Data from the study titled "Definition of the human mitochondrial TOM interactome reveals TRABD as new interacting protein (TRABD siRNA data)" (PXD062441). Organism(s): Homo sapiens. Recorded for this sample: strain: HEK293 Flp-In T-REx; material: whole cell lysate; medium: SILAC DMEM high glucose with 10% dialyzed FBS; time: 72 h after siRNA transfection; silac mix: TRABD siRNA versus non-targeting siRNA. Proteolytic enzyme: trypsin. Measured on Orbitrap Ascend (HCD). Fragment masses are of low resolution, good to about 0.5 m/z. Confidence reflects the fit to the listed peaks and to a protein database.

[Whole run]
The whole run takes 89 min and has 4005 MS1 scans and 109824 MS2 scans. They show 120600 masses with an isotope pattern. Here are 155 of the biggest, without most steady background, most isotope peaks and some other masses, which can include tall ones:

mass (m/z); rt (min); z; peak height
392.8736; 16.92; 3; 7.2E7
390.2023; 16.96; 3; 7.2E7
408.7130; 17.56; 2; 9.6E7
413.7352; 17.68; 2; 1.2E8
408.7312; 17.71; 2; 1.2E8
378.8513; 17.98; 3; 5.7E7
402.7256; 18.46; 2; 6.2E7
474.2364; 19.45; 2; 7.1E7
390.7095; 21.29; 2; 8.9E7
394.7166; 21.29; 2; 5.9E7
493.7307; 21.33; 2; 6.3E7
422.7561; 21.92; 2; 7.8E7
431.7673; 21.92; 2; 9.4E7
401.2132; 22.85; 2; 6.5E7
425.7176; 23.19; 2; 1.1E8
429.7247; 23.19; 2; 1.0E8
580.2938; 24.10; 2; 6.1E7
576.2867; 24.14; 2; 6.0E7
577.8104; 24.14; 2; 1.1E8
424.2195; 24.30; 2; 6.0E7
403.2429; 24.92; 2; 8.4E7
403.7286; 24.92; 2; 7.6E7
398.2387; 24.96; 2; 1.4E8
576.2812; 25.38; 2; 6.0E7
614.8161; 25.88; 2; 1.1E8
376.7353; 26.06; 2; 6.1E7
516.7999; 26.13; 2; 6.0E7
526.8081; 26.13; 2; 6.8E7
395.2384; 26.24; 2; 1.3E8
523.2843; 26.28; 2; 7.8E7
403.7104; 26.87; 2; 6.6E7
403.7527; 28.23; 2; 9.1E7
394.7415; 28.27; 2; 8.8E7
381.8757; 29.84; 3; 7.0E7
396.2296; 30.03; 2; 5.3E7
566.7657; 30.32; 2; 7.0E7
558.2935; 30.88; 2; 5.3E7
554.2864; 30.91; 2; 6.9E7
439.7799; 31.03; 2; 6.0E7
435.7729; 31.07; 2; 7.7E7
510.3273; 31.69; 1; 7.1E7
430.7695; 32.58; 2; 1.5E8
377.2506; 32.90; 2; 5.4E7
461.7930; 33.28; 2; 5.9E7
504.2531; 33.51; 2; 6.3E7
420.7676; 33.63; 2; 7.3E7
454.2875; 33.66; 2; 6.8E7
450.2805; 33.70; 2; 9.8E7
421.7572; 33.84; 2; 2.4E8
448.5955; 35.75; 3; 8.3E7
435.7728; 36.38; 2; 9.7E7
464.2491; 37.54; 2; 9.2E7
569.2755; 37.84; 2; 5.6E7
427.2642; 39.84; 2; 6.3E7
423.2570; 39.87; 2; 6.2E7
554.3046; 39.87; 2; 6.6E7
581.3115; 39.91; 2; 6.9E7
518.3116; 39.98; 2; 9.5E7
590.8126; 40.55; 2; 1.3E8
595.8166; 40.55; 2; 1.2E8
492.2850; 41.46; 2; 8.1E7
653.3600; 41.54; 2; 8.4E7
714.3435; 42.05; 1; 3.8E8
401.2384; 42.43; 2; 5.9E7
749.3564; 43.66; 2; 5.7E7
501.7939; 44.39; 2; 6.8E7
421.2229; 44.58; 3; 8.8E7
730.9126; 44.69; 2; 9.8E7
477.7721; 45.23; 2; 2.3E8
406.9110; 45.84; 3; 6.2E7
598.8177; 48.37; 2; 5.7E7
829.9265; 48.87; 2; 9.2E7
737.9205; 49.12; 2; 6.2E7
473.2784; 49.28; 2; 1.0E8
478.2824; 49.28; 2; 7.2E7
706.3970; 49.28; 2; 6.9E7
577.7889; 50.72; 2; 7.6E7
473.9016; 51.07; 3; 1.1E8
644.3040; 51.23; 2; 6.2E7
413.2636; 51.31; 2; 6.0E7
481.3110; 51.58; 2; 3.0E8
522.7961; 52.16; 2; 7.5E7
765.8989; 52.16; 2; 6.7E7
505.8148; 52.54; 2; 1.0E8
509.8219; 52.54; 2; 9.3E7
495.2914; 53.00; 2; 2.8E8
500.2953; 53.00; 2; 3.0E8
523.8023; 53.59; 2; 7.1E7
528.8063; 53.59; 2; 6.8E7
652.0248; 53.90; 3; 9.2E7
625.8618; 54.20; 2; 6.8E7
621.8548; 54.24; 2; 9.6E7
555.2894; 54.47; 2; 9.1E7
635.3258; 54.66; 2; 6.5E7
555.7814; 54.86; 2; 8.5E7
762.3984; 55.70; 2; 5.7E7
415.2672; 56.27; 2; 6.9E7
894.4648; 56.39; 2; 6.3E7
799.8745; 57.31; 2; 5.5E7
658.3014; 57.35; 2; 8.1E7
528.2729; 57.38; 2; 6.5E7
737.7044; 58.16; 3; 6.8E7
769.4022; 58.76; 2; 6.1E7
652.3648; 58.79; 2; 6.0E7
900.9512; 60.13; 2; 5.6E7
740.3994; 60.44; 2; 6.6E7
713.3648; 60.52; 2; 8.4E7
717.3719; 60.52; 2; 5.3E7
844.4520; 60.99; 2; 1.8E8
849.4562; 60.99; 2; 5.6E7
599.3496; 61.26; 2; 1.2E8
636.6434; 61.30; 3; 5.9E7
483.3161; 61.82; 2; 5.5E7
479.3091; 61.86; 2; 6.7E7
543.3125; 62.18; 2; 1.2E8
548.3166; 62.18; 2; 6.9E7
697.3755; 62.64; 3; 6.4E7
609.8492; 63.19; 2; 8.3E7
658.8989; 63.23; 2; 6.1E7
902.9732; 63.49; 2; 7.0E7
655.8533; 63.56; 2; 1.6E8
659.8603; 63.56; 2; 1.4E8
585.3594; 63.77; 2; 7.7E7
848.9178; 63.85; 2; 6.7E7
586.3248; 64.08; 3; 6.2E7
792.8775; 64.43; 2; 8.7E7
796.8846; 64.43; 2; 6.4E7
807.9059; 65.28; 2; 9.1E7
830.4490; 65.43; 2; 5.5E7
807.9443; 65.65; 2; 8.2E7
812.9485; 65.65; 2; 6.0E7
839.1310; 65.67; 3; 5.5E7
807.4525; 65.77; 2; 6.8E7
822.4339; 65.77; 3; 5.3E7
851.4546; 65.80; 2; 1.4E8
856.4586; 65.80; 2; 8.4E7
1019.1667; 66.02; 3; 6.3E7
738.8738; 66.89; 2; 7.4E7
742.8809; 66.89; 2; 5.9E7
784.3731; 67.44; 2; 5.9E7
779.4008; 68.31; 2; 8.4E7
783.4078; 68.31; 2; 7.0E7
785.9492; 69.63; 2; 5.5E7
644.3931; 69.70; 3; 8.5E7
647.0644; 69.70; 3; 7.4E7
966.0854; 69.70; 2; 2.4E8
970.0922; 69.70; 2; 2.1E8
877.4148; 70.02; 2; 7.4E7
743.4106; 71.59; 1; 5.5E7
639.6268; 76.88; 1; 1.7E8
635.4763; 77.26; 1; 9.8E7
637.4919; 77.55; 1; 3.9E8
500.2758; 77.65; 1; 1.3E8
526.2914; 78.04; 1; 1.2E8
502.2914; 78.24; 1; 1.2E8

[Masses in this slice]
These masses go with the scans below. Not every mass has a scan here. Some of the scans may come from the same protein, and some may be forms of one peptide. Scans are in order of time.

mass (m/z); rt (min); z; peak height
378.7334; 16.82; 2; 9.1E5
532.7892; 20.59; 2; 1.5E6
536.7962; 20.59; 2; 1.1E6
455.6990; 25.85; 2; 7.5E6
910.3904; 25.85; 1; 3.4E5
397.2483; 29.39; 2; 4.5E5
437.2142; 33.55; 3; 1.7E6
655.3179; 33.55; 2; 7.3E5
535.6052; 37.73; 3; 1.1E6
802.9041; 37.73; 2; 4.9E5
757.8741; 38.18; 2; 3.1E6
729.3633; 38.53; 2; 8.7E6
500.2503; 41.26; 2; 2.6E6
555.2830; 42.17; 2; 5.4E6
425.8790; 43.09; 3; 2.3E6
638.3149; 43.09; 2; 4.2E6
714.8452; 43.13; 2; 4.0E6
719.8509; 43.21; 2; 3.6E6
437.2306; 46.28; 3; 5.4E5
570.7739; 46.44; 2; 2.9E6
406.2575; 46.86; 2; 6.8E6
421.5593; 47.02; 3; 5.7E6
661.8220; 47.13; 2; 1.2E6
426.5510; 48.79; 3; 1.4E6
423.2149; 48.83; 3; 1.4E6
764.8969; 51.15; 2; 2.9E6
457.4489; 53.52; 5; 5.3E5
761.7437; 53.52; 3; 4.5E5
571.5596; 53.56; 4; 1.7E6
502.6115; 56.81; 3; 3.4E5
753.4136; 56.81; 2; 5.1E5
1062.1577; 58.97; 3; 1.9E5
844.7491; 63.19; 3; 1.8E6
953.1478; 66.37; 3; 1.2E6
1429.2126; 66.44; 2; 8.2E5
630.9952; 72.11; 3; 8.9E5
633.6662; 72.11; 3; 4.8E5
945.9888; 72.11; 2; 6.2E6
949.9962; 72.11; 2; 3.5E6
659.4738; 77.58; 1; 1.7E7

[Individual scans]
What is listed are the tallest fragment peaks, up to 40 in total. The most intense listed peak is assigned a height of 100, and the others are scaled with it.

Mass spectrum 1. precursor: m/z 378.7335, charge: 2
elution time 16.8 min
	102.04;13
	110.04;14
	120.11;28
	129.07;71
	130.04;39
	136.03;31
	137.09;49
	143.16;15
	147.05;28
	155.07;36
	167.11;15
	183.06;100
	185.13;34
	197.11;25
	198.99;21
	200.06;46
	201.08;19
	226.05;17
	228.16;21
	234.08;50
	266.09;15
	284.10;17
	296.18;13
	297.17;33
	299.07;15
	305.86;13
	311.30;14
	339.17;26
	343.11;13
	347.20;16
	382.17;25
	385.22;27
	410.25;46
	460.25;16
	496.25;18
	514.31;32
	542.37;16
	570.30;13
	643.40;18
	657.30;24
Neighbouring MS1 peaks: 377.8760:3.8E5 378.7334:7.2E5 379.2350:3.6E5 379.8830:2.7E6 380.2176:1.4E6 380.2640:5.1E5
Annotation: 147.05 -> y1, 234.08 -> y2, 347.20 -> y3, 266.09 -> y5 2+, 226.05 -> b2, 410.25 -> b4, 129.07 -> y1-H2O, 296.18 -> b3-NH3
Top candidate: PKSPLSK
Confidence: long shot
Lower-ranked matches: [+57.0215]-AAPILSK (long shot)

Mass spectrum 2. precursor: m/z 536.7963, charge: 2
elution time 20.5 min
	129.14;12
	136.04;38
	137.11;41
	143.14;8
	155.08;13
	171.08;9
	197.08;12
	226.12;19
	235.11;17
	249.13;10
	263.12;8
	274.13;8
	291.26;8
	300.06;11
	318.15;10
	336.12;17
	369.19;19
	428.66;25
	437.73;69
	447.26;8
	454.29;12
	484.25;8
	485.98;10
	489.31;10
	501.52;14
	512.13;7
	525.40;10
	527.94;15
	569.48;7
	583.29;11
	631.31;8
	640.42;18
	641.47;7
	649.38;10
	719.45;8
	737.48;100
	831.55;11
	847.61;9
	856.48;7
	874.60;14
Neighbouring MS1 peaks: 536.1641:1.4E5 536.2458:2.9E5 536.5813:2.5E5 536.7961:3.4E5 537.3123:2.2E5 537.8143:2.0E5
Annotation: 155.08 -> y1, 226.12 -> y2, 569.48 -> y5, 640.42 -> y6, 737.48 -> y7, 369.19 -> y7 2+, 874.60 -> y8, 437.73 -> y8 2+, 336.12 -> b3, 137.11 -> y1-H2O, 719.45 -> y7-H2O, 856.48 -> y8-H2O, 318.15 -> b3-H2O, 171.08 -> a2, 527.94 -> precursor-H2O 2+, 641.47 -> y6 13C
Top candidate: TPHPALTEAK[+8.0142]
Confidence: near certain
Lower-ranked matches: none close

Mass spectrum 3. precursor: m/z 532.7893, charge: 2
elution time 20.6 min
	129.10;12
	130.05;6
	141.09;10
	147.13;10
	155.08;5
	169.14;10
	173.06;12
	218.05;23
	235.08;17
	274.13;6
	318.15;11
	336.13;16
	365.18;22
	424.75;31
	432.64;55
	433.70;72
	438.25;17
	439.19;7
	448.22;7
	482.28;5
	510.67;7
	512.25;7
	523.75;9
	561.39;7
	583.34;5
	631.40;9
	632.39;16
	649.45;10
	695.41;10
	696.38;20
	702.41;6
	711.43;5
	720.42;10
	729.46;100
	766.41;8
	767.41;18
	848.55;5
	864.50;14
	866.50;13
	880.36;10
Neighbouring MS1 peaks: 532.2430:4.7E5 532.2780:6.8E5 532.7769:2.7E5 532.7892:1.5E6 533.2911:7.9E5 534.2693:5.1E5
Against scan 2, the neutral mass is about 8.01 Da lighter. Shared peaks include scan 2's b3. Moved by the same mass: scan 2's y1 to 147.13, y2 to 218.05, y5 to 561.39, y6 to 632.39, y7 to 729.46.
Annotation: 147.13 -> y1, 218.05 -> y2, 448.22 -> y4, 561.39 -> y5, 632.39 -> y6, 729.46 -> y7, 365.18 -> y7 2+, 866.50 -> y8, 433.70 -> y8 2+, 482.28 -> y9 2+, 336.13 -> b3, 129.10 -> y1-H2O, 711.43 -> y7-H2O, 848.55 -> y8-H2O, 318.15 -> b3-H2O, 523.75 -> precursor-H2O 2+
Top candidate: TPHPALTEAK
Confidence: near certain
Lower-ranked matches: none close

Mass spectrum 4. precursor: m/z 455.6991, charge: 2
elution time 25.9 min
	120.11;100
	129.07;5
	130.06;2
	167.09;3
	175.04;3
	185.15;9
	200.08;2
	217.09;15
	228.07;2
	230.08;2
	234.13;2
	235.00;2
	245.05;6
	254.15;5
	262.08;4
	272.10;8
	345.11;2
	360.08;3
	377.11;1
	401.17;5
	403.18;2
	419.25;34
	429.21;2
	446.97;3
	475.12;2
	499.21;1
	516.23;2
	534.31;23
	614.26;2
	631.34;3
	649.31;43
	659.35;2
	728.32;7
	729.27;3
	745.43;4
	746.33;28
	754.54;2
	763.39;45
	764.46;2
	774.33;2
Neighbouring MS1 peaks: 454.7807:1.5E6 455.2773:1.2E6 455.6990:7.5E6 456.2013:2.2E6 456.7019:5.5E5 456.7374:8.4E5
Annotation: 185.15 -> y1, 272.10 -> y2, 419.25 -> y3, 534.31 -> y4, 649.31 -> y5, 763.39 -> y6, 262.08 -> b2, 167.09 -> y1-H2O, 254.15 -> y2-H2O, 401.17 -> y3-H2O, 516.23 -> y4-H2O, 631.34 -> y5-H2O, 745.43 -> y6-H2O, 746.33 -> y6-NH3, 245.05 -> b2-NH3, 360.08 -> b3-NH3, 234.13 -> a2, 764.46 -> y6 13C
Top candidate: FNDDFSR[+10.0083]
Confidence: near certain
Lower-ranked matches: none close

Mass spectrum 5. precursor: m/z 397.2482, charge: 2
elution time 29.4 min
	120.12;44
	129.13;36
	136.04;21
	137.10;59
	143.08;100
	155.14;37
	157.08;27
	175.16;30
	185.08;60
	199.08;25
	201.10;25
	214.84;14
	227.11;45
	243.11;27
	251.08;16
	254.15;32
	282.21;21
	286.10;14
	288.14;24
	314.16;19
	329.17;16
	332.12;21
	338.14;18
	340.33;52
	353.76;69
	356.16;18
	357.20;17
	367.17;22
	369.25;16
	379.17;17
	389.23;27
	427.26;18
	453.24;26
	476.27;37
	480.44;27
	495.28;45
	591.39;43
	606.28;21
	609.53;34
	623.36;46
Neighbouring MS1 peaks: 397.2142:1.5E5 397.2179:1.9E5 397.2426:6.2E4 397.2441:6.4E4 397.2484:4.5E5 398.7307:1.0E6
Annotation: 155.14 -> y1, 254.15 -> y2, 367.17 -> y3, 480.44 -> y4, 609.53 -> y5, 353.76 -> y6 2+, 185.08 -> b2, 314.16 -> b3, 427.26 -> b4, 137.10 -> y1-H2O, 157.08 -> a2, 286.10 -> a3
Top candidate: SPEILVK[+8.0142]
Confidence: near certain
Lower-ranked matches: none close

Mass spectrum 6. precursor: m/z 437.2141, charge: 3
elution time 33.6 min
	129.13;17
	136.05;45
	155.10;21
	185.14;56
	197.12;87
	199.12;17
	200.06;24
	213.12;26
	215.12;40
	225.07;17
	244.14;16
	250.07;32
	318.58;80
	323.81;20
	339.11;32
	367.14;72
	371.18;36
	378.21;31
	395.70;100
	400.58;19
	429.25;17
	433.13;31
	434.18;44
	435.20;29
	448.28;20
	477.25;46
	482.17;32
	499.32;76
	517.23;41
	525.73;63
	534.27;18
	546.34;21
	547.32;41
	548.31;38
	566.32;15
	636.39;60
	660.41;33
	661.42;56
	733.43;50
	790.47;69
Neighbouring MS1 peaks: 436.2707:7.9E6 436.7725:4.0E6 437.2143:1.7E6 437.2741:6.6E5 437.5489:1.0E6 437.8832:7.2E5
Annotation: 185.14 -> y1, 371.18 -> y2, 499.32 -> y3, 636.39 -> y4, 733.43 -> y5, 367.14 -> y5 2+, 790.47 -> y6, 395.70 -> y6 2+, 477.25 -> y7 2+, 534.27 -> y8 2+, 215.12 -> a2, 318.58 -> y7 3+ or y4 2+, 136.05 -> Y immonium
Top candidate: ELNYGPHQWR[+10.0083]
Confidence: near certain
Lower-ranked matches: none close

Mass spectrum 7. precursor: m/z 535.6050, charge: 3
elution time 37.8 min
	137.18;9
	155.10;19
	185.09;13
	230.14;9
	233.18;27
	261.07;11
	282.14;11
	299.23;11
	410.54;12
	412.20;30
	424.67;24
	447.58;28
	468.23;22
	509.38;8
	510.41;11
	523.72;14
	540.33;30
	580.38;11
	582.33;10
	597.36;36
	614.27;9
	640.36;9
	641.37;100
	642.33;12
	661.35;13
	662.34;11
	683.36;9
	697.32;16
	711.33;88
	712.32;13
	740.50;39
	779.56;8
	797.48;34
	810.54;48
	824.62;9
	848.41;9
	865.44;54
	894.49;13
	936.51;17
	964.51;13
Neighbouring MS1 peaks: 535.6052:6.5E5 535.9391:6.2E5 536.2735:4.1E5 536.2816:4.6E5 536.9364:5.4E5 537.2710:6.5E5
Annotation: 185.09 -> y1, 299.23 -> y2, 412.20 -> y3, 540.33 -> y4, 641.37 -> y5, 740.50 -> y6, 797.48 -> y7, 894.49 -> y8, 282.14 -> b2, 468.23 -> b3, 711.33 -> b5, 865.44 -> b7, 964.51 -> b8, 848.41 -> b7-NH3, 683.36 -> a5, 424.67 -> b7-NH3 2+ or b7-H2O 2+, 597.36 -> b10 2+ or b4, 642.33 -> y5 13C, 712.32 -> b5 13C
Top candidate: R[+10.0083]DWENPGVTQLNR[+10.0083]
Confidence: near certain
Lower-ranked matches: none close

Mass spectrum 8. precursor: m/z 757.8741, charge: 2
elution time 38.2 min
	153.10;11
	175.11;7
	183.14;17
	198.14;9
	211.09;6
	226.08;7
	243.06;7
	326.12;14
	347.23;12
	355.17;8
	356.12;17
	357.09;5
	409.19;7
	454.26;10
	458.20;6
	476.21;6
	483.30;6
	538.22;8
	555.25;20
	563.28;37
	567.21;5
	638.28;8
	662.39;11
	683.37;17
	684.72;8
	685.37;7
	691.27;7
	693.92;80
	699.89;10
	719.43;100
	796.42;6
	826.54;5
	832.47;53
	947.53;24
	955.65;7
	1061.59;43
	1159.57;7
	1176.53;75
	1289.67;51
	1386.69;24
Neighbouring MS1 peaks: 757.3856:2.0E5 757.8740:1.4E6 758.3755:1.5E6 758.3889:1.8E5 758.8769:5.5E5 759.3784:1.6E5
Annotation: 175.11 -> y1, 347.23 -> y3, 476.21 -> y4, 563.28 -> y5, 662.39 -> y6, 719.43 -> y7, 832.47 -> y8, 947.53 -> y9, 1061.59 -> y10, 1176.53 -> y11, 1289.67 -> y12, 1386.69 -> y13, 693.92 -> y13 2+, 226.08 -> b2, 454.26 -> b4, 683.37 -> b6, 796.42 -> b7, 458.20 -> y4-H2O, 1159.57 -> y11-NH3, 198.14 -> a2
Top candidate: [+57.0215]-APLDNDIGVSEATR
Confidence: very likely
Lower-ranked matches: none close

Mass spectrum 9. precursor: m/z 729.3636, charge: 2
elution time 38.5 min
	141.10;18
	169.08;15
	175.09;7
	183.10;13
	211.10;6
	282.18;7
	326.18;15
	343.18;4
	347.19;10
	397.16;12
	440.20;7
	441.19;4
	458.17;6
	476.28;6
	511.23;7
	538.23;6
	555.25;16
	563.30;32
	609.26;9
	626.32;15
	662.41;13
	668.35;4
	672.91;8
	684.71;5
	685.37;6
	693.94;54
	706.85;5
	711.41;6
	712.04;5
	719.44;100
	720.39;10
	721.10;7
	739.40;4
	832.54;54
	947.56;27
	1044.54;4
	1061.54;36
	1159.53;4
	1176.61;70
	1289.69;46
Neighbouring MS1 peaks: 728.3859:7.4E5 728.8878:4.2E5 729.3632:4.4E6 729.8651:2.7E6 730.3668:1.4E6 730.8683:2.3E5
Against scan 8, this peptide measures about 57.02 Da lighter. Recurring here: scan 8's y6, y7, y8, y9, y10, y11, y12 and y13 2+. Shifted by that mass: that scan's b2 to 169.08, b4 to 397.16, b6 to 626.32, b7 to 739.40.
Annotation: 175.09 -> y1, 347.19 -> y3, 476.28 -> y4, 563.30 -> y5, 662.41 -> y6, 719.44 -> y7, 832.54 -> y8, 947.56 -> y9, 1061.54 -> y10, 1176.61 -> y11, 1289.69 -> y12, 693.94 -> y13 2+, 169.08 -> b2, 282.18 -> b3, 397.16 -> b4, 511.23 -> b5, 626.32 -> b6, 739.40 -> b7, 458.17 -> y4-H2O, 1044.54 -> y10-NH3, 1159.53 -> y11-NH3, 609.26 -> b6-NH3, 141.10 -> a2, 711.41 -> a7
Top candidate: APLDNDIGVSEATR
Confidence: near certain
Lower-ranked matches: none close

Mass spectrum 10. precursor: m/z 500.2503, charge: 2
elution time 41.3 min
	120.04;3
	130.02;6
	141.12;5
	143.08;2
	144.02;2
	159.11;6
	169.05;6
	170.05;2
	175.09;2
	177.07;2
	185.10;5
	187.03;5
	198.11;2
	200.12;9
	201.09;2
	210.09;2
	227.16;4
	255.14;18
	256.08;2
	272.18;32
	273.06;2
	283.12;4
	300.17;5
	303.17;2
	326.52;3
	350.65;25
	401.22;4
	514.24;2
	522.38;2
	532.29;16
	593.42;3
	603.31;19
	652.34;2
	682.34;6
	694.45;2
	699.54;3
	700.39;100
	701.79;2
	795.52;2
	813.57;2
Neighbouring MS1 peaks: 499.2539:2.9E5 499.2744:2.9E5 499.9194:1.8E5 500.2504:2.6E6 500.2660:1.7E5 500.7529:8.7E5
Annotation: 185.10 -> y1, 401.22 -> y3, 532.29 -> y4, 603.31 -> y5, 700.39 -> y6, 350.65 -> y6 2+, 300.17 -> b2, 682.34 -> y6-H2O, 283.12 -> b2-NH3, 272.18 -> a2
Top candidate: WLPAMSER[+10.0083]
Confidence: near certain
Lower-ranked matches: none close

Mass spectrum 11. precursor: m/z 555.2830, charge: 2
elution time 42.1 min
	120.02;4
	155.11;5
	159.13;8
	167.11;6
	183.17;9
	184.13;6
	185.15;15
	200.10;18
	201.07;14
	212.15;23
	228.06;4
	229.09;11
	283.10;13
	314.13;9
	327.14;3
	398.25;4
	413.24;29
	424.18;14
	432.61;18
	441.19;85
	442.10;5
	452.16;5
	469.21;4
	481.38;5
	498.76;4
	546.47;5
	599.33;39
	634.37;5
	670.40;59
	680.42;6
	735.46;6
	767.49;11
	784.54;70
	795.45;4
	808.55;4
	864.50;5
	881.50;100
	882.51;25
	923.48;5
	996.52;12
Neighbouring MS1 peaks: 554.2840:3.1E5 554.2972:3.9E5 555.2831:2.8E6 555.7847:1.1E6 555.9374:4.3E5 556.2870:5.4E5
Annotation: 185.15 -> y1, 314.13 -> y2, 413.24 -> y3, 599.33 -> y4, 670.40 -> y5, 784.54 -> y6, 881.50 -> y7, 441.19 -> y7 2+, 996.52 -> y8, 498.76 -> y8 2+, 229.09 -> b2, 167.11 -> y1-H2O, 767.49 -> y6-NH3, 864.50 -> y7-NH3, 212.15 -> b2-NH3, 680.42 -> b6-NH3, 546.47 -> precursor-H2O 2+, 159.13 -> W immonium, 882.51 -> y7 13C
Top candidate: IDPNAWVER[+10.0083]
Confidence: near certain
Lower-ranked matches: none close

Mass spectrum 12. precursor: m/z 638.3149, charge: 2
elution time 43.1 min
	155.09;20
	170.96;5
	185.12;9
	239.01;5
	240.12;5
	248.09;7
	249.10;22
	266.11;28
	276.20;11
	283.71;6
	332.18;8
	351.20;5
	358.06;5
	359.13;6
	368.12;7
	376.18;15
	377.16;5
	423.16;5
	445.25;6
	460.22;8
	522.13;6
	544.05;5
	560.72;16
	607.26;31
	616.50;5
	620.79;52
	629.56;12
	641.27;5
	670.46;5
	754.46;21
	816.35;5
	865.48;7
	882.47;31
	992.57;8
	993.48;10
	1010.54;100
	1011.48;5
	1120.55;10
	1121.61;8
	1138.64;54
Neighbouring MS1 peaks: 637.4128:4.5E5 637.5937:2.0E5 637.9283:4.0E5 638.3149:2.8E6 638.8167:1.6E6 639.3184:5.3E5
Annotation: 185.12 -> y1, 332.18 -> y2, 460.22 -> y3, 607.26 -> y4, 754.46 -> y5, 882.47 -> y6, 1010.54 -> y7, 1138.64 -> y8, 266.11 -> b2, 522.13 -> b4, 816.35 -> b6, 865.48 -> y6-NH3, 992.57 -> y7-H2O, 993.48 -> y7-NH3, 1120.55 -> y8-H2O, 248.09 -> b2-H2O, 249.10 -> b2-NH3, 376.18 -> b3-H2O, 641.27 -> a5, 629.56 -> precursor-H2O 2+, 1011.48 -> y7 13C
Top candidate: HQQQFFQFR[+10.0083]
Confidence: near certain
Lower-ranked matches: none close

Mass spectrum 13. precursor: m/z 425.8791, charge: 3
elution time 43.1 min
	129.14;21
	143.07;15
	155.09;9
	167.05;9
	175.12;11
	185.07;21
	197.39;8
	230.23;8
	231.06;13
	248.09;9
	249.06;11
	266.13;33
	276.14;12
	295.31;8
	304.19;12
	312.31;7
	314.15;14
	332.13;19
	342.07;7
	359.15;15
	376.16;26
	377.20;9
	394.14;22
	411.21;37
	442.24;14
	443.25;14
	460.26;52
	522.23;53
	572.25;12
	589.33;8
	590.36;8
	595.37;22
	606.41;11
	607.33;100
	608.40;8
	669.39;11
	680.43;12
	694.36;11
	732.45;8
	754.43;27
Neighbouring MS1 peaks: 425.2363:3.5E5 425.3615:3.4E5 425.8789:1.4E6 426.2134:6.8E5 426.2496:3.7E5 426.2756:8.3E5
Same neutral mass as scan 12, in a different charge state and at about the same time. The peaks in common include that scan's b2, b4, y1, y2, y3, y4 and y5.
Annotation: 185.07 -> y1, 332.13 -> y2, 460.26 -> y3, 607.33 -> y4, 304.19 -> y4 2+, 754.43 -> y5, 266.13 -> b2, 394.14 -> b3, 197.39 -> b3 2+, 522.23 -> b4, 669.39 -> b5, 314.15 -> y2-H2O, 443.25 -> y3-NH3, 248.09 -> b2-H2O, 249.06 -> b2-NH3, 376.16 -> b3-H2O, 167.05 -> y1-H2O or y2 2+, 608.40 -> y4 13C
Top candidate: HQQQFFQFR[+10.0083]
Confidence: near certain
Lower-ranked matches: none close

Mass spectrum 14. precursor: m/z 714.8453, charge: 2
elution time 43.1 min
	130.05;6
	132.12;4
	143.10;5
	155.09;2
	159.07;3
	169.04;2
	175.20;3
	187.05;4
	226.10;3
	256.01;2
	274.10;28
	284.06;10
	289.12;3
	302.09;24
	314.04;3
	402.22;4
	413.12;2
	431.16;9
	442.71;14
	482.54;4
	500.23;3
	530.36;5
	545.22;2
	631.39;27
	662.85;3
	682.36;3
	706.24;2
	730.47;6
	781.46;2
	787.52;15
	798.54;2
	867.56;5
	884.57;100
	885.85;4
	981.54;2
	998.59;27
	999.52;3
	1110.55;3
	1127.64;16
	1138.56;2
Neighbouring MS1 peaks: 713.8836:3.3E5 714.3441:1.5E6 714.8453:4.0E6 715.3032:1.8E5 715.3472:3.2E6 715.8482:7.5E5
Annotation: 175.20 -> y1, 289.12 -> y2, 402.22 -> y3, 530.36 -> y4, 631.39 -> y5, 730.47 -> y6, 787.52 -> y7, 884.57 -> y8, 442.71 -> y8 2+, 998.59 -> y9, 1127.64 -> y10, 302.09 -> b2, 431.16 -> b3, 545.22 -> b4, 798.54 -> b7, 867.56 -> y8-NH3, 981.54 -> y9-NH3, 1110.55 -> y10-NH3, 284.06 -> b2-H2O, 413.12 -> b3-H2O, 682.36 -> b6-NH3, 781.46 -> b7-NH3, 274.10 -> a2, 159.07 -> W immonium
Top candidate: DWENPGVTQLNR
Confidence: near certain
Lower-ranked matches: none close

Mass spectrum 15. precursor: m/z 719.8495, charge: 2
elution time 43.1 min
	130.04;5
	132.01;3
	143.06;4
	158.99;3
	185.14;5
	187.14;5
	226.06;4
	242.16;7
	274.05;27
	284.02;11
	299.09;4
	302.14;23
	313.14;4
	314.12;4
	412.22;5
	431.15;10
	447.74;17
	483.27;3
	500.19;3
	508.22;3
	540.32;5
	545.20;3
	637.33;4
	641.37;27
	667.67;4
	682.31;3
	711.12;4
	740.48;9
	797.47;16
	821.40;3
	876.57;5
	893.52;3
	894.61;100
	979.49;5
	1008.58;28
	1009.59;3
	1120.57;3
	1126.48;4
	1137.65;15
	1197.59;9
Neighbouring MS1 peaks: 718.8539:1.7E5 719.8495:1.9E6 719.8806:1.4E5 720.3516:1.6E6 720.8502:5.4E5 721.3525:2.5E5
Relative to scan 14, the neutral mass is about 10.01 Da heavier. Shared peaks include scan 14's b2, b3 and b4. Moved by the same mass: scan 14's y1 to 185.14, y2 to 299.09, y3 to 412.22, y4 to 540.32, y5 to 641.37.
Annotation: 185.14 -> y1, 299.09 -> y2, 412.22 -> y3, 540.32 -> y4, 641.37 -> y5, 740.48 -> y6, 797.47 -> y7, 894.61 -> y8, 447.74 -> y8 2+, 1008.58 -> y9, 1137.65 -> y10, 302.14 -> b2, 431.15 -> b3, 545.20 -> b4, 876.57 -> y8-H2O, 1120.57 -> y10-NH3, 284.02 -> b2-H2O, 682.31 -> b6-NH3, 274.05 -> a2, 158.99 -> W immonium
Top candidate: DWENPGVTQLNR[+10.0083]
Confidence: near certain
Lower-ranked matches: none close

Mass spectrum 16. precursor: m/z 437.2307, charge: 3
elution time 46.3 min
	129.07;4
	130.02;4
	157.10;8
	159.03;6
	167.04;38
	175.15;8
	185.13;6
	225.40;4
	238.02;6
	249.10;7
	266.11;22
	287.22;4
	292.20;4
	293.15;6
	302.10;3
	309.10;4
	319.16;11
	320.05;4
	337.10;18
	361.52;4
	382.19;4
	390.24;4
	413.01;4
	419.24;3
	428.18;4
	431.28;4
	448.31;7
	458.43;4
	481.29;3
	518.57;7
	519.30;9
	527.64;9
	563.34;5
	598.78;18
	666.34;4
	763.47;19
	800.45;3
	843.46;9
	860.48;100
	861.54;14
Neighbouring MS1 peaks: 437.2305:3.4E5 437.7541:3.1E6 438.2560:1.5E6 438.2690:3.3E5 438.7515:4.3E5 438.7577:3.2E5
Annotation: 175.15 -> y1, 448.31 -> y3, 519.30 -> y4, 666.34 -> y5, 763.47 -> y6, 382.19 -> y6 2+, 860.48 -> y7, 527.64 -> y8 2+, 563.34 -> y9 2+, 598.78 -> y10 2+, 185.13 -> b2, 843.46 -> y7-NH3, 167.04 -> b2-H2O, 157.10 -> y1-H2O or a2, 159.03 -> W immonium, 861.54 -> y7 13C
Top candidate: LAAH[+57.0215]PPFASWR
Confidence: very likely
Lower-ranked matches: none close

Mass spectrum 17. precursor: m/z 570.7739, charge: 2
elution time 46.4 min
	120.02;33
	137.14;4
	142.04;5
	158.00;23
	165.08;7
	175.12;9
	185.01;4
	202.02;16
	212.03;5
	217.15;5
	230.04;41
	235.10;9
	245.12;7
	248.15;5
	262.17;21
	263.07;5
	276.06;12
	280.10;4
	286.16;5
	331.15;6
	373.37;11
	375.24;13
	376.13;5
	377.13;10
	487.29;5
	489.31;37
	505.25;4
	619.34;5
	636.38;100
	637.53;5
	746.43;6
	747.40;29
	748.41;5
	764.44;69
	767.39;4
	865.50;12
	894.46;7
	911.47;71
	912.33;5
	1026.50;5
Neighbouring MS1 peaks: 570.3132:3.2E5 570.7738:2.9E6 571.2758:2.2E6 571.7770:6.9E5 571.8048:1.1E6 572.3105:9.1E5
Annotation: 175.12 -> y1, 262.17 -> y2, 375.24 -> y3, 489.31 -> y4, 636.38 -> y5, 764.44 -> y6, 911.47 -> y7, 1026.50 -> y8, 230.04 -> b2, 377.13 -> b3, 505.25 -> b4, 158.00 -> y1-NH3, 619.34 -> y5-NH3, 746.43 -> y6-H2O, 747.40 -> y6-NH3, 894.46 -> y7-NH3, 212.03 -> b2-H2O, 487.29 -> b4-H2O, 202.02 -> a2, 120.02 -> F immonium, 637.53 -> y5 13C, 912.33 -> y7 13C
Top candidate: [+57.0215]-GDFQFNISR
Confidence: very likely
Lower-ranked matches: none close

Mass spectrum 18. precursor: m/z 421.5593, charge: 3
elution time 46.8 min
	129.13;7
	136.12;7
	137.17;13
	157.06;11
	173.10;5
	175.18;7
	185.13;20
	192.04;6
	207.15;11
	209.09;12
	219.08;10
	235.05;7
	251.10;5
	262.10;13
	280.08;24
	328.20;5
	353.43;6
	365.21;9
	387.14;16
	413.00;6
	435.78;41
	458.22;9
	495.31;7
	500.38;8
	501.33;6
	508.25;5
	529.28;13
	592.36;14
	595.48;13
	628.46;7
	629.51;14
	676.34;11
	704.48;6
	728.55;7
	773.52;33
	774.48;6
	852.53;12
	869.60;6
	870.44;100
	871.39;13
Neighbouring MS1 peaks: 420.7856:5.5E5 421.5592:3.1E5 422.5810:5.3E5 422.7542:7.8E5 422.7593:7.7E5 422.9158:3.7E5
Annotation: 458.22 -> y3, 529.28 -> y4, 676.34 -> y5, 773.52 -> y6, 387.14 -> y6 2+, 870.44 -> y7, 435.78 -> y7 2+, 495.31 -> y8-H2O 2+, 157.06 -> a2, 365.21 -> a4, 185.13 -> y1 or b2, 774.48 -> y6 13C, 871.39 -> y7 13C
Top candidate: LAAHPPFASWR[+10.0083]
Confidence: near certain
Lower-ranked matches: none close

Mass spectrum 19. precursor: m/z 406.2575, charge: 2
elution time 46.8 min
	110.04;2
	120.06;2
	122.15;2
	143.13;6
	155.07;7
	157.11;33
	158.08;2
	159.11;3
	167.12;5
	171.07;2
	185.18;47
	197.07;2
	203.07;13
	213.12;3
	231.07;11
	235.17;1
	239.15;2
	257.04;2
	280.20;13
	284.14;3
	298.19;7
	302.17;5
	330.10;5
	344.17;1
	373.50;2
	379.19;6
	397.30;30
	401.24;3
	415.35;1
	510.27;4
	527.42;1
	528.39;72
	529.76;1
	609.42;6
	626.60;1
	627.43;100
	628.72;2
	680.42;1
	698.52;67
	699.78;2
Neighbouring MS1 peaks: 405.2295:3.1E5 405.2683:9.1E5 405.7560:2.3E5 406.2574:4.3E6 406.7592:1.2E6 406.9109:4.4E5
Annotation: 298.19 -> y2, 528.39 -> y4, 627.43 -> y5, 698.52 -> y6, 284.14 -> b3, 280.20 -> y2-H2O, 157.11 -> a2, 185.18 -> y1 or b2
Top candidate: LAVMVLR[+10.0083]
Confidence: near certain
Lower-ranked matches: none close

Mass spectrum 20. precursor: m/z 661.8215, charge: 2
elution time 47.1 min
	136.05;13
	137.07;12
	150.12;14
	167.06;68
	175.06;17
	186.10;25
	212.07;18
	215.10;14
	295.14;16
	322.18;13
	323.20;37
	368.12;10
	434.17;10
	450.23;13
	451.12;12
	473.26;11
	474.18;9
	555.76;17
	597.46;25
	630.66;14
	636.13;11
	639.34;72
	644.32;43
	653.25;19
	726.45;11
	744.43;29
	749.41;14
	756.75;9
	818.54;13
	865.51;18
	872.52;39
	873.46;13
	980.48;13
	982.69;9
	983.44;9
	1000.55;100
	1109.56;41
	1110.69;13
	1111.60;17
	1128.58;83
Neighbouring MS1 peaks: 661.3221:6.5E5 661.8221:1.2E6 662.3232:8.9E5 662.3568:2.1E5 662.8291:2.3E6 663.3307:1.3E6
Annotation: 175.06 -> y1, 322.18 -> y2, 450.23 -> y3, 597.46 -> y4, 744.43 -> y5, 872.52 -> y6, 1000.55 -> y7, 1128.58 -> y8, 323.20 -> b2, 726.45 -> b5, 873.46 -> b6, 1111.60 -> y8-NH3, 434.17 -> b3-NH3, 983.44 -> b7-H2O, 167.06 -> a1, 295.14 -> a2
Top candidate: [+57.0215]-HQQQFFQFR
Confidence: toss-up
Lower-ranked matches: H[+57.0215]QQQFFQFR (long shot)

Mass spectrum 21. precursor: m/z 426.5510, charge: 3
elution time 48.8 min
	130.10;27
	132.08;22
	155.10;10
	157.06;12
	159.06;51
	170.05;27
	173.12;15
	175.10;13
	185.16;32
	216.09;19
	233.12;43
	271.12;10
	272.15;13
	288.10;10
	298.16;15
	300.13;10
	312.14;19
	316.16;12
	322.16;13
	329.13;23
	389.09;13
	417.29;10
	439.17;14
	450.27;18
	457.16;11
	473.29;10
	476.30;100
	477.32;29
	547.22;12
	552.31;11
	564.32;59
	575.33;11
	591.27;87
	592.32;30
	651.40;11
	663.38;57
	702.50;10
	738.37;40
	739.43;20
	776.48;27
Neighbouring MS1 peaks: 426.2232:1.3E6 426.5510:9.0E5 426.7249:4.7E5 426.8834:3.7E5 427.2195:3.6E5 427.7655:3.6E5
Annotation: 185.16 -> y1, 322.16 -> y2, 450.27 -> y3, 564.32 -> y4, 663.38 -> y5, 776.48 -> y6, 389.09 -> y6 2+, 316.16 -> b2, 298.16 -> b2-H2O, 288.10 -> a2, 159.06 -> W immonium
Top candidate: WEWLVNQHR[+10.0083]
Confidence: near certain
Lower-ranked matches: none close

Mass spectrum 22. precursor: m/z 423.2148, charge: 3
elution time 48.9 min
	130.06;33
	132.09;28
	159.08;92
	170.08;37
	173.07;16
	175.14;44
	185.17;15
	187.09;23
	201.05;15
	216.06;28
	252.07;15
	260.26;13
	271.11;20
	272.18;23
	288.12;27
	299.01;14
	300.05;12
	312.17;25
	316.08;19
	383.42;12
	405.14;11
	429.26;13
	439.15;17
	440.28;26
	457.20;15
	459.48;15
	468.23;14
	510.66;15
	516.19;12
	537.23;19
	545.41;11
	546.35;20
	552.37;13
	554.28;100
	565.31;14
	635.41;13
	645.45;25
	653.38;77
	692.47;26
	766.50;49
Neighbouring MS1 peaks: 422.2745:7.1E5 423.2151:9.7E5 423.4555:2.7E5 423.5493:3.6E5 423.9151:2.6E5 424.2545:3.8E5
Relative to scan 21, the neutral mass is about 10.01 Da lighter. Recurring here: scan 21's b2. Moved by the same mass: that scan's y1 to 175.14, y2 to 312.17, y3 to 440.28, y4 to 554.28, y5 to 653.38.
Annotation: 175.14 -> y1, 312.17 -> y2, 440.28 -> y3, 554.28 -> y4, 653.38 -> y5, 766.50 -> y6, 316.08 -> b2, 537.23 -> y4-NH3, 288.12 -> a2, 159.08 -> W immonium
Top candidate: WEWLVNQHR
Confidence: near certain
Lower-ranked matches: none close

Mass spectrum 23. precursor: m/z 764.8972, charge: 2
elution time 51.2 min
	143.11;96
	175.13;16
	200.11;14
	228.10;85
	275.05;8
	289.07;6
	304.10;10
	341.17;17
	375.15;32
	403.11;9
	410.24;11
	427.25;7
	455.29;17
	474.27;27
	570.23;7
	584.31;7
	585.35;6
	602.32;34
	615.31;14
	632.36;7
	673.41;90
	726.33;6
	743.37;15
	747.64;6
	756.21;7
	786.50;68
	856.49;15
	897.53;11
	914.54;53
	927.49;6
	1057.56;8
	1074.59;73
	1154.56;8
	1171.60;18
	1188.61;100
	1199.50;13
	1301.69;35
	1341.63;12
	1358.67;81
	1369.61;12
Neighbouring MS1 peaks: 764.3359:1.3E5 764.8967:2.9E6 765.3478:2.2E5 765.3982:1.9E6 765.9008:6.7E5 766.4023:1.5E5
Annotation: 175.13 -> y1, 304.10 -> y2, 375.15 -> y3, 474.27 -> y4, 602.32 -> y5, 673.41 -> y6, 786.50 -> y7, 914.54 -> y8, 1074.59 -> y9, 1188.61 -> y10, 1301.69 -> y11, 1358.67 -> y12, 228.10 -> b2, 341.17 -> b3, 455.29 -> b4, 615.31 -> b5, 743.37 -> b6, 856.49 -> b7, 927.49 -> b8, 1154.56 -> b10, 584.31 -> y5-H2O, 897.53 -> y8-NH3, 1057.56 -> y9-NH3, 1171.60 -> y10-NH3, 1341.63 -> y12-NH3, 726.33 -> b6-NH3, 143.11 -> a1, 200.11 -> a2, 427.25 -> a4
Top candidate: [+57.0215]-IGLNC[+57.0215]QLAQVAER
Confidence: very likely
Lower-ranked matches: none close

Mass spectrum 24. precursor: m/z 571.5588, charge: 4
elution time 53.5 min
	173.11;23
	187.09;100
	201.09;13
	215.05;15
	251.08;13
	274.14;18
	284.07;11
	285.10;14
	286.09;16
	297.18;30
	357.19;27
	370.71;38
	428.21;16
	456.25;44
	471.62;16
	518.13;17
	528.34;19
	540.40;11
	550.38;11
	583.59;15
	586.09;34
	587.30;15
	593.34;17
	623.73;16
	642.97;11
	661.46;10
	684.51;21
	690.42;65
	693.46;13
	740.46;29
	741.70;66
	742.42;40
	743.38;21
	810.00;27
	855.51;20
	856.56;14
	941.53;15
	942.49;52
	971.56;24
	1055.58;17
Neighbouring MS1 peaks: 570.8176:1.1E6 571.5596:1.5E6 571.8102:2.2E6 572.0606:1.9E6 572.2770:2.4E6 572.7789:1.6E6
Annotation: 286.09 -> y2, 357.19 -> y3, 456.25 -> y4, 593.34 -> y5, 297.18 -> y5 2+, 740.46 -> y6, 370.71 -> y6 2+, 855.51 -> y7, 428.21 -> y7 2+, 942.49 -> y8, 1055.58 -> y9, 642.97 -> y11 2+, 693.46 -> y12 2+, 741.70 -> y13 2+, 810.00 -> y14 2+, 540.40 -> y14 3+, 586.09 -> y15 3+, 623.73 -> y16 3+, 690.42 -> y18 3+, 215.05 -> b2, 528.34 -> b5, 284.07 -> b3-H2O, 187.09 -> a2, 274.14 -> a3, 971.56 -> a9, 684.51 -> y12-H2O 2+ or y18-H2O 3+, 856.56 -> y7 13C
Top candidate: DVSLLHK[+8.0142]PTTQISDFHVATR[+10.0083]
Confidence: near certain
Lower-ranked matches: none close

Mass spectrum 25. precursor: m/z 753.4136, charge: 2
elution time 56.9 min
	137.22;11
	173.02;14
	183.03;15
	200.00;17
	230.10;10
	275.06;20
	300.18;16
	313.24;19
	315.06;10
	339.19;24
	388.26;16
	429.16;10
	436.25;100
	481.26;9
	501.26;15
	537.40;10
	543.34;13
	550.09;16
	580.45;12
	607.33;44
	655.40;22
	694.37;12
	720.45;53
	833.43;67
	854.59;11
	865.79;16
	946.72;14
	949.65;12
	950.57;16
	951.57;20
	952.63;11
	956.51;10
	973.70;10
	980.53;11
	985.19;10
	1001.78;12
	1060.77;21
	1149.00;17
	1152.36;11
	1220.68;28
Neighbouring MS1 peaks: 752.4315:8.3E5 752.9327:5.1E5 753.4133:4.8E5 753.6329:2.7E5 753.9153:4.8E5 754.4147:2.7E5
Annotation: 339.19 -> y3, 436.25 -> y4, 550.09 -> y5, 607.33 -> y6, 720.45 -> y7, 833.43 -> y8, 946.72 -> y9, 1060.77 -> y10, 1220.68 -> y11, 173.02 -> b2, 956.51 -> b9, 137.22 -> y1-H2O, 543.34 -> b5-NH3, 655.40 -> b6-H2O
Top candidate: TAIC[+57.0215]NLILGNPPSK[+8.0142]
Confidence: near certain
Lower-ranked matches: none close

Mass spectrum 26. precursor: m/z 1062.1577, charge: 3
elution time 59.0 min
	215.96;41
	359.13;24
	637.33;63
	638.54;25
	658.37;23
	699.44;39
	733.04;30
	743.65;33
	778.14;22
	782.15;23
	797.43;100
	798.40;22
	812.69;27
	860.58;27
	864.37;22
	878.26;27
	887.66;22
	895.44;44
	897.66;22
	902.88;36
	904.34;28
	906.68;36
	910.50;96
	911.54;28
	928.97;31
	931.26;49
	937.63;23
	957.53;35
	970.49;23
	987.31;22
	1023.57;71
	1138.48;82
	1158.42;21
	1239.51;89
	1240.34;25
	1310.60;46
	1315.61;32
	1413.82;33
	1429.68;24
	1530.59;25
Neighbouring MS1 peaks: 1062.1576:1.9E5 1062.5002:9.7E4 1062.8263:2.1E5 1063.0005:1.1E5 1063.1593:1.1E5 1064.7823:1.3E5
Annotation: 637.33 -> y5, 797.43 -> y6, 910.50 -> y7, 1138.48 -> y9, 1239.51 -> y10, 1310.60 -> y11, 906.68 -> y17 2+, 1413.82 -> y26 2+, 359.13 -> b3, 699.44 -> b6, 895.44 -> b8, 1315.61 -> b11, 658.37 -> b11 2+, 1429.68 -> b13, 743.65 -> b14 2+, 887.66 -> b17 2+, 928.97 -> b18-H2O 2+, 878.26 -> y16 2+ or b17-H2O 2+, 1023.57 -> y8 or b9, 798.40 -> y6 13C, 911.54 -> y7 13C, 1240.34 -> y10 13C
Top candidate: [+57.0215]-SVDPSRPVQYEGGGADTTATDIIC[+57.0215]PMYAR
Confidence: toss-up
Lower-ranked matches: SVD[+57.0215]PSRPVQYEGGGADTTATDIIC[+57.0215]PMYAR (long shot)

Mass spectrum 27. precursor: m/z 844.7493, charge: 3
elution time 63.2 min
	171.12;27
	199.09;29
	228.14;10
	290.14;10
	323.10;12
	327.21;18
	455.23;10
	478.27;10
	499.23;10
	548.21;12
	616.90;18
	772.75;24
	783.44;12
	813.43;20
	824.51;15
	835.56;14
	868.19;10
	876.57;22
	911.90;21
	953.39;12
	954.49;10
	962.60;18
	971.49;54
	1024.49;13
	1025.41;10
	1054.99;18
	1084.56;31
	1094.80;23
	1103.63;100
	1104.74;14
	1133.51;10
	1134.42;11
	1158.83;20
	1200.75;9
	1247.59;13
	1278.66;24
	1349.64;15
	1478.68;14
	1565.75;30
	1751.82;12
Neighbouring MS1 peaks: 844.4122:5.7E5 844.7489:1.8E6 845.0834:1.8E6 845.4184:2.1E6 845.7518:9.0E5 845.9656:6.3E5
Annotation: 499.23 -> y3, 813.43 -> y5, 971.49 -> y7, 1084.56 -> y8, 1278.66 -> y10, 1349.64 -> y11, 1478.68 -> y12, 1565.75 -> y13, 783.44 -> y13 2+, 1751.82 -> y14, 876.57 -> y14 2+, 911.90 -> y15 2+, 962.60 -> y16 2+, 1054.99 -> y18 2+, 1103.63 -> y19 2+, 199.09 -> b2, 327.21 -> b3, 171.12 -> a2
Top candidate: VVQPNATAWSEAGHISAWQQWR[+10.0083]
Confidence: near certain
Lower-ranked matches: none close

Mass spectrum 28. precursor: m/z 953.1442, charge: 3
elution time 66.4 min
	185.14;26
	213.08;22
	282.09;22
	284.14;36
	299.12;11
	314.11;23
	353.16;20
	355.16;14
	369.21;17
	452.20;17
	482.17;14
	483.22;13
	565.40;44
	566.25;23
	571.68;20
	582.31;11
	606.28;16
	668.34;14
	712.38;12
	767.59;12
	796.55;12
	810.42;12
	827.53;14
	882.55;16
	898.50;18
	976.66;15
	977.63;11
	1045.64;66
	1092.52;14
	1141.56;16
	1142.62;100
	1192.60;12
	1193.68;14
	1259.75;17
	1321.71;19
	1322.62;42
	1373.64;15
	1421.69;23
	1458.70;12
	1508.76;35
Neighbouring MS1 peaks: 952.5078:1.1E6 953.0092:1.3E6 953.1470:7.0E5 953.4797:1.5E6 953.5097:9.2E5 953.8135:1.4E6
Annotation: 185.14 -> y1, 314.11 -> y2, 898.50 -> y8, 1045.64 -> y9, 1142.62 -> y10, 1458.70 -> y14, 369.21 -> b4-H2O, 668.34 -> b6-H2O, 796.55 -> b7-H2O
Top candidate: VTVSLWQGETQVASGTAPFGGEIIDER[+10.0083]
Confidence: toss-up
Lower-ranked matches: none close

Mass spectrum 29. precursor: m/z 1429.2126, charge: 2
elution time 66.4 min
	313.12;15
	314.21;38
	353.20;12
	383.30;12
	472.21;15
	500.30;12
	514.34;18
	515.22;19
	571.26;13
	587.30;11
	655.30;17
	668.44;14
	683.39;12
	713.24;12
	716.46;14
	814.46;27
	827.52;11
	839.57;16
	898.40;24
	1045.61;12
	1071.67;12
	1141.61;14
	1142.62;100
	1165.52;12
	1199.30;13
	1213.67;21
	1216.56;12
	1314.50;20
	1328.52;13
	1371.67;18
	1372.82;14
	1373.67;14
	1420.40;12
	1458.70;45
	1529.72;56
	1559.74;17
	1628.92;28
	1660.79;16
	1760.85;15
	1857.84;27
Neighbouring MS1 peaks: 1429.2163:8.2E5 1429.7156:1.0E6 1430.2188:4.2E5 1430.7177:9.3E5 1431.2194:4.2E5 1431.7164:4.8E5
Annotation: 314.21 -> y2, 655.30 -> y5, 898.40 -> y8, 1045.61 -> y9, 1142.62 -> y10, 1213.67 -> y11, 1314.50 -> y12, 1371.67 -> y13, 1458.70 -> y14, 1529.72 -> y15, 1628.92 -> y16, 1857.84 -> y18, 500.30 -> b5, 814.46 -> b7, 1328.52 -> b12, 668.44 -> b6-H2O, 472.21 -> a5, 1420.40 -> precursor-H2O 2+, 1372.82 -> y13 13C
Top candidate: VTVSLWQGETQVASGTAPFGGEIIDER[+10.0083]
Confidence: near certain
Lower-ranked matches: none close

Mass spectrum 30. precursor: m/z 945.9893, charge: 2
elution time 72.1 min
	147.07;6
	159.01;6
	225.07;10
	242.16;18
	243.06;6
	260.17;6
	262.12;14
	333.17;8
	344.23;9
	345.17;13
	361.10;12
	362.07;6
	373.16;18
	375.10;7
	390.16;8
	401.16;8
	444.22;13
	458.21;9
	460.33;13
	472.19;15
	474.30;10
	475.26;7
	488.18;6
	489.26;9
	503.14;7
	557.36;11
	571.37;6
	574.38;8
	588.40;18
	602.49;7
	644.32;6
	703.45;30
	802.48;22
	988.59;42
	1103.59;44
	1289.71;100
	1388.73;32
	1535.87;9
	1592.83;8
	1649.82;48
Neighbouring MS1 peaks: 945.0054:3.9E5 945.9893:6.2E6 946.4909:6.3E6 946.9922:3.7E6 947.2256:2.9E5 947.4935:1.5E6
Annotation: 147.07 -> y1, 260.17 -> y2, 373.16 -> y3, 460.33 -> y4, 588.40 -> y5, 703.45 -> y6, 802.48 -> y7, 988.59 -> y8, 1103.59 -> y9, 1289.71 -> y10, 1388.73 -> y11, 1535.87 -> y12, 1592.83 -> y13, 1649.82 -> y14, 242.16 -> b2, 503.14 -> b5, 602.49 -> b6, 571.37 -> y5-NH3, 225.07 -> b2-NH3, 574.38 -> a6, 159.01 -> W immonium
Top candidate: LQGGFVWDWVDQSLIK
Confidence: near certain
Lower-ranked matches: none close

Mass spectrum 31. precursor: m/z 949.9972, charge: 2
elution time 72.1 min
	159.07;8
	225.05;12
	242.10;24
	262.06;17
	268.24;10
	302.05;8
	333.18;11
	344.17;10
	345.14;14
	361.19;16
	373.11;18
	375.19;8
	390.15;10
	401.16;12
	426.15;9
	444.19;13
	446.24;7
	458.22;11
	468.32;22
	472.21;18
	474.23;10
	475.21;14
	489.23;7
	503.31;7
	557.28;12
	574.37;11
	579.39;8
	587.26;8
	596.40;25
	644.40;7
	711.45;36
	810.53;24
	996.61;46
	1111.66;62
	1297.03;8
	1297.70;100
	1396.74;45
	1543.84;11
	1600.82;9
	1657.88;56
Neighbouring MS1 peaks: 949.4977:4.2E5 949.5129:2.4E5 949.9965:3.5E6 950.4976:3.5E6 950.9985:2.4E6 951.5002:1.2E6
Against scan 30, this peptide measures about 8.02 Da heavier. Recurring here: that scan's b2 and b5. Moved by the same mass: scan 30's y2 to 268.24, y4 to 468.32, y5 to 596.40, y6 to 711.45, y7 to 810.53.
Annotation: 268.24 -> y2, 468.32 -> y4, 596.40 -> y5, 711.45 -> y6, 810.53 -> y7, 996.61 -> y8, 1111.66 -> y9, 1297.70 -> y10, 1396.74 -> y11, 1543.84 -> y12, 1600.82 -> y13, 1657.88 -> y14, 242.10 -> b2, 503.31 -> b5, 579.39 -> y5-NH3, 225.05 -> b2-NH3, 475.21 -> a5, 574.37 -> a6, 159.07 -> W immonium
Top candidate: LQGGFVWDWVDQSLIK[+8.0142]
Confidence: near certain
Lower-ranked matches: none close

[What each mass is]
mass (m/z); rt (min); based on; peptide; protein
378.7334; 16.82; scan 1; PKSPLSK (only a guess); -
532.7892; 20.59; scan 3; TPHPALTEAK; lacZ
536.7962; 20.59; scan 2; TPHPALTEAK[+8.0142]; lacZ
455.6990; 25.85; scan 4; FNDDFSR[+10.0083]; lacZ
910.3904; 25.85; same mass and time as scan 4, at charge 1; FNDDFSR[+10.0083]; lacZ
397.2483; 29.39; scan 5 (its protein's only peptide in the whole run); SPEILVK[+8.0142]; PPP1R10 (rests on one peptide)
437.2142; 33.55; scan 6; ELNYGPHQWR[+10.0083]; lacZ
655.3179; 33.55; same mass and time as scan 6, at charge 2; ELNYGPHQWR[+10.0083]; lacZ
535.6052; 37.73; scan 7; R[+10.0083]DWENPGVTQLNR[+10.0083]; lacZ
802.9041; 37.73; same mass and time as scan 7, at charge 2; R[+10.0083]DWENPGVTQLNR[+10.0083]; lacZ
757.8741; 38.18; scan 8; [+57.0215]-APLDNDIGVSEATR; lacZ
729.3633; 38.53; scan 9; APLDNDIGVSEATR; lacZ
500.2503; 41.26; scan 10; WLPAMSER[+10.0083]; lacZ
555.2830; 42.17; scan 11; IDPNAWVER[+10.0083]; lacZ
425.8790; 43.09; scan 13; HQQQFFQFR[+10.0083]; lacZ
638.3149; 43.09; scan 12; HQQQFFQFR[+10.0083]; lacZ
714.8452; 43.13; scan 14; DWENPGVTQLNR; lacZ
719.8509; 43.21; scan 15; DWENPGVTQLNR[+10.0083]; lacZ
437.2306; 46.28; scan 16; LAAH[+57.0215]PPFASWR; lacZ
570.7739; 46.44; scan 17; [+57.0215]-GDFQFNISR; lacZ
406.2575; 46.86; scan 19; LAVMVLR[+10.0083]; lacZ
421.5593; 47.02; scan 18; LAAHPPFASWR[+10.0083]; lacZ
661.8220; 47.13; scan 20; [+57.0215]-HQQQFFQFR (site uncertain); lacZ
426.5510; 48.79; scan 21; WEWLVNQHR[+10.0083]; SF3B5
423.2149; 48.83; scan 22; WEWLVNQHR; SF3B5
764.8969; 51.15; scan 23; [+57.0215]-IGLNC[+57.0215]QLAQVAER; lacZ
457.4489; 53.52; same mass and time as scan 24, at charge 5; DVSLLHK[+8.0142]PTTQISDFHVATR[+10.0083]; lacZ
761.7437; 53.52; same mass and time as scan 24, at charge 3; DVSLLHK[+8.0142]PTTQISDFHVATR[+10.0083]; lacZ
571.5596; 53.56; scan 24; DVSLLHK[+8.0142]PTTQISDFHVATR[+10.0083]; lacZ
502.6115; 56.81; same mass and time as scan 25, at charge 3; TAIC[+57.0215]NLILGNPPSK[+8.0142]; PNO1
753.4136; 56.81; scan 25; TAIC[+57.0215]NLILGNPPSK[+8.0142]; PNO1
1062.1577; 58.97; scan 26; [+57.0215]-SVDPSRPVQYEGGGADTTATDIIC[+57.0215]PMYAR (uncertain); lacZ, if the peptide is right
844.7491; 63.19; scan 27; VVQPNATAWSEAGHISAWQQWR[+10.0083]; lacZ
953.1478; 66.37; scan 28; VTVSLWQGETQVASGTAPFGGEIIDER[+10.0083] (uncertain); lacZ, if the peptide is right
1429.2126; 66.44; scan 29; VTVSLWQGETQVASGTAPFGGEIIDER[+10.0083]; lacZ
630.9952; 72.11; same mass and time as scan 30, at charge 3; LQGGFVWDWVDQSLIK; lacZ
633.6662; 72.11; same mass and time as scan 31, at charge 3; LQGGFVWDWVDQSLIK[+8.0142]; lacZ
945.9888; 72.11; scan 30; LQGGFVWDWVDQSLIK; lacZ
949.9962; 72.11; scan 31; LQGGFVWDWVDQSLIK[+8.0142]; lacZ
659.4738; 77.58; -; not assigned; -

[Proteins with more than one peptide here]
- Scans 2, 3, 4, 6, 7, 8, 9, 10, 11, 12, 13, 14, 15, 16, 17, 18, 19, 20, 23, 24, 27, 29, 30 and 31: 17 peptides of Beta-galactosidase (lacZ, P00722, Escherichia coli). These scans cover residues 15-38, 185-191, 212-238, 257-283, 433-440, 563-578, 613-631, 701-722, 788-810, 883-895 and 944-962 of its 1024 residues. Scans 26 and 28 may belong here too.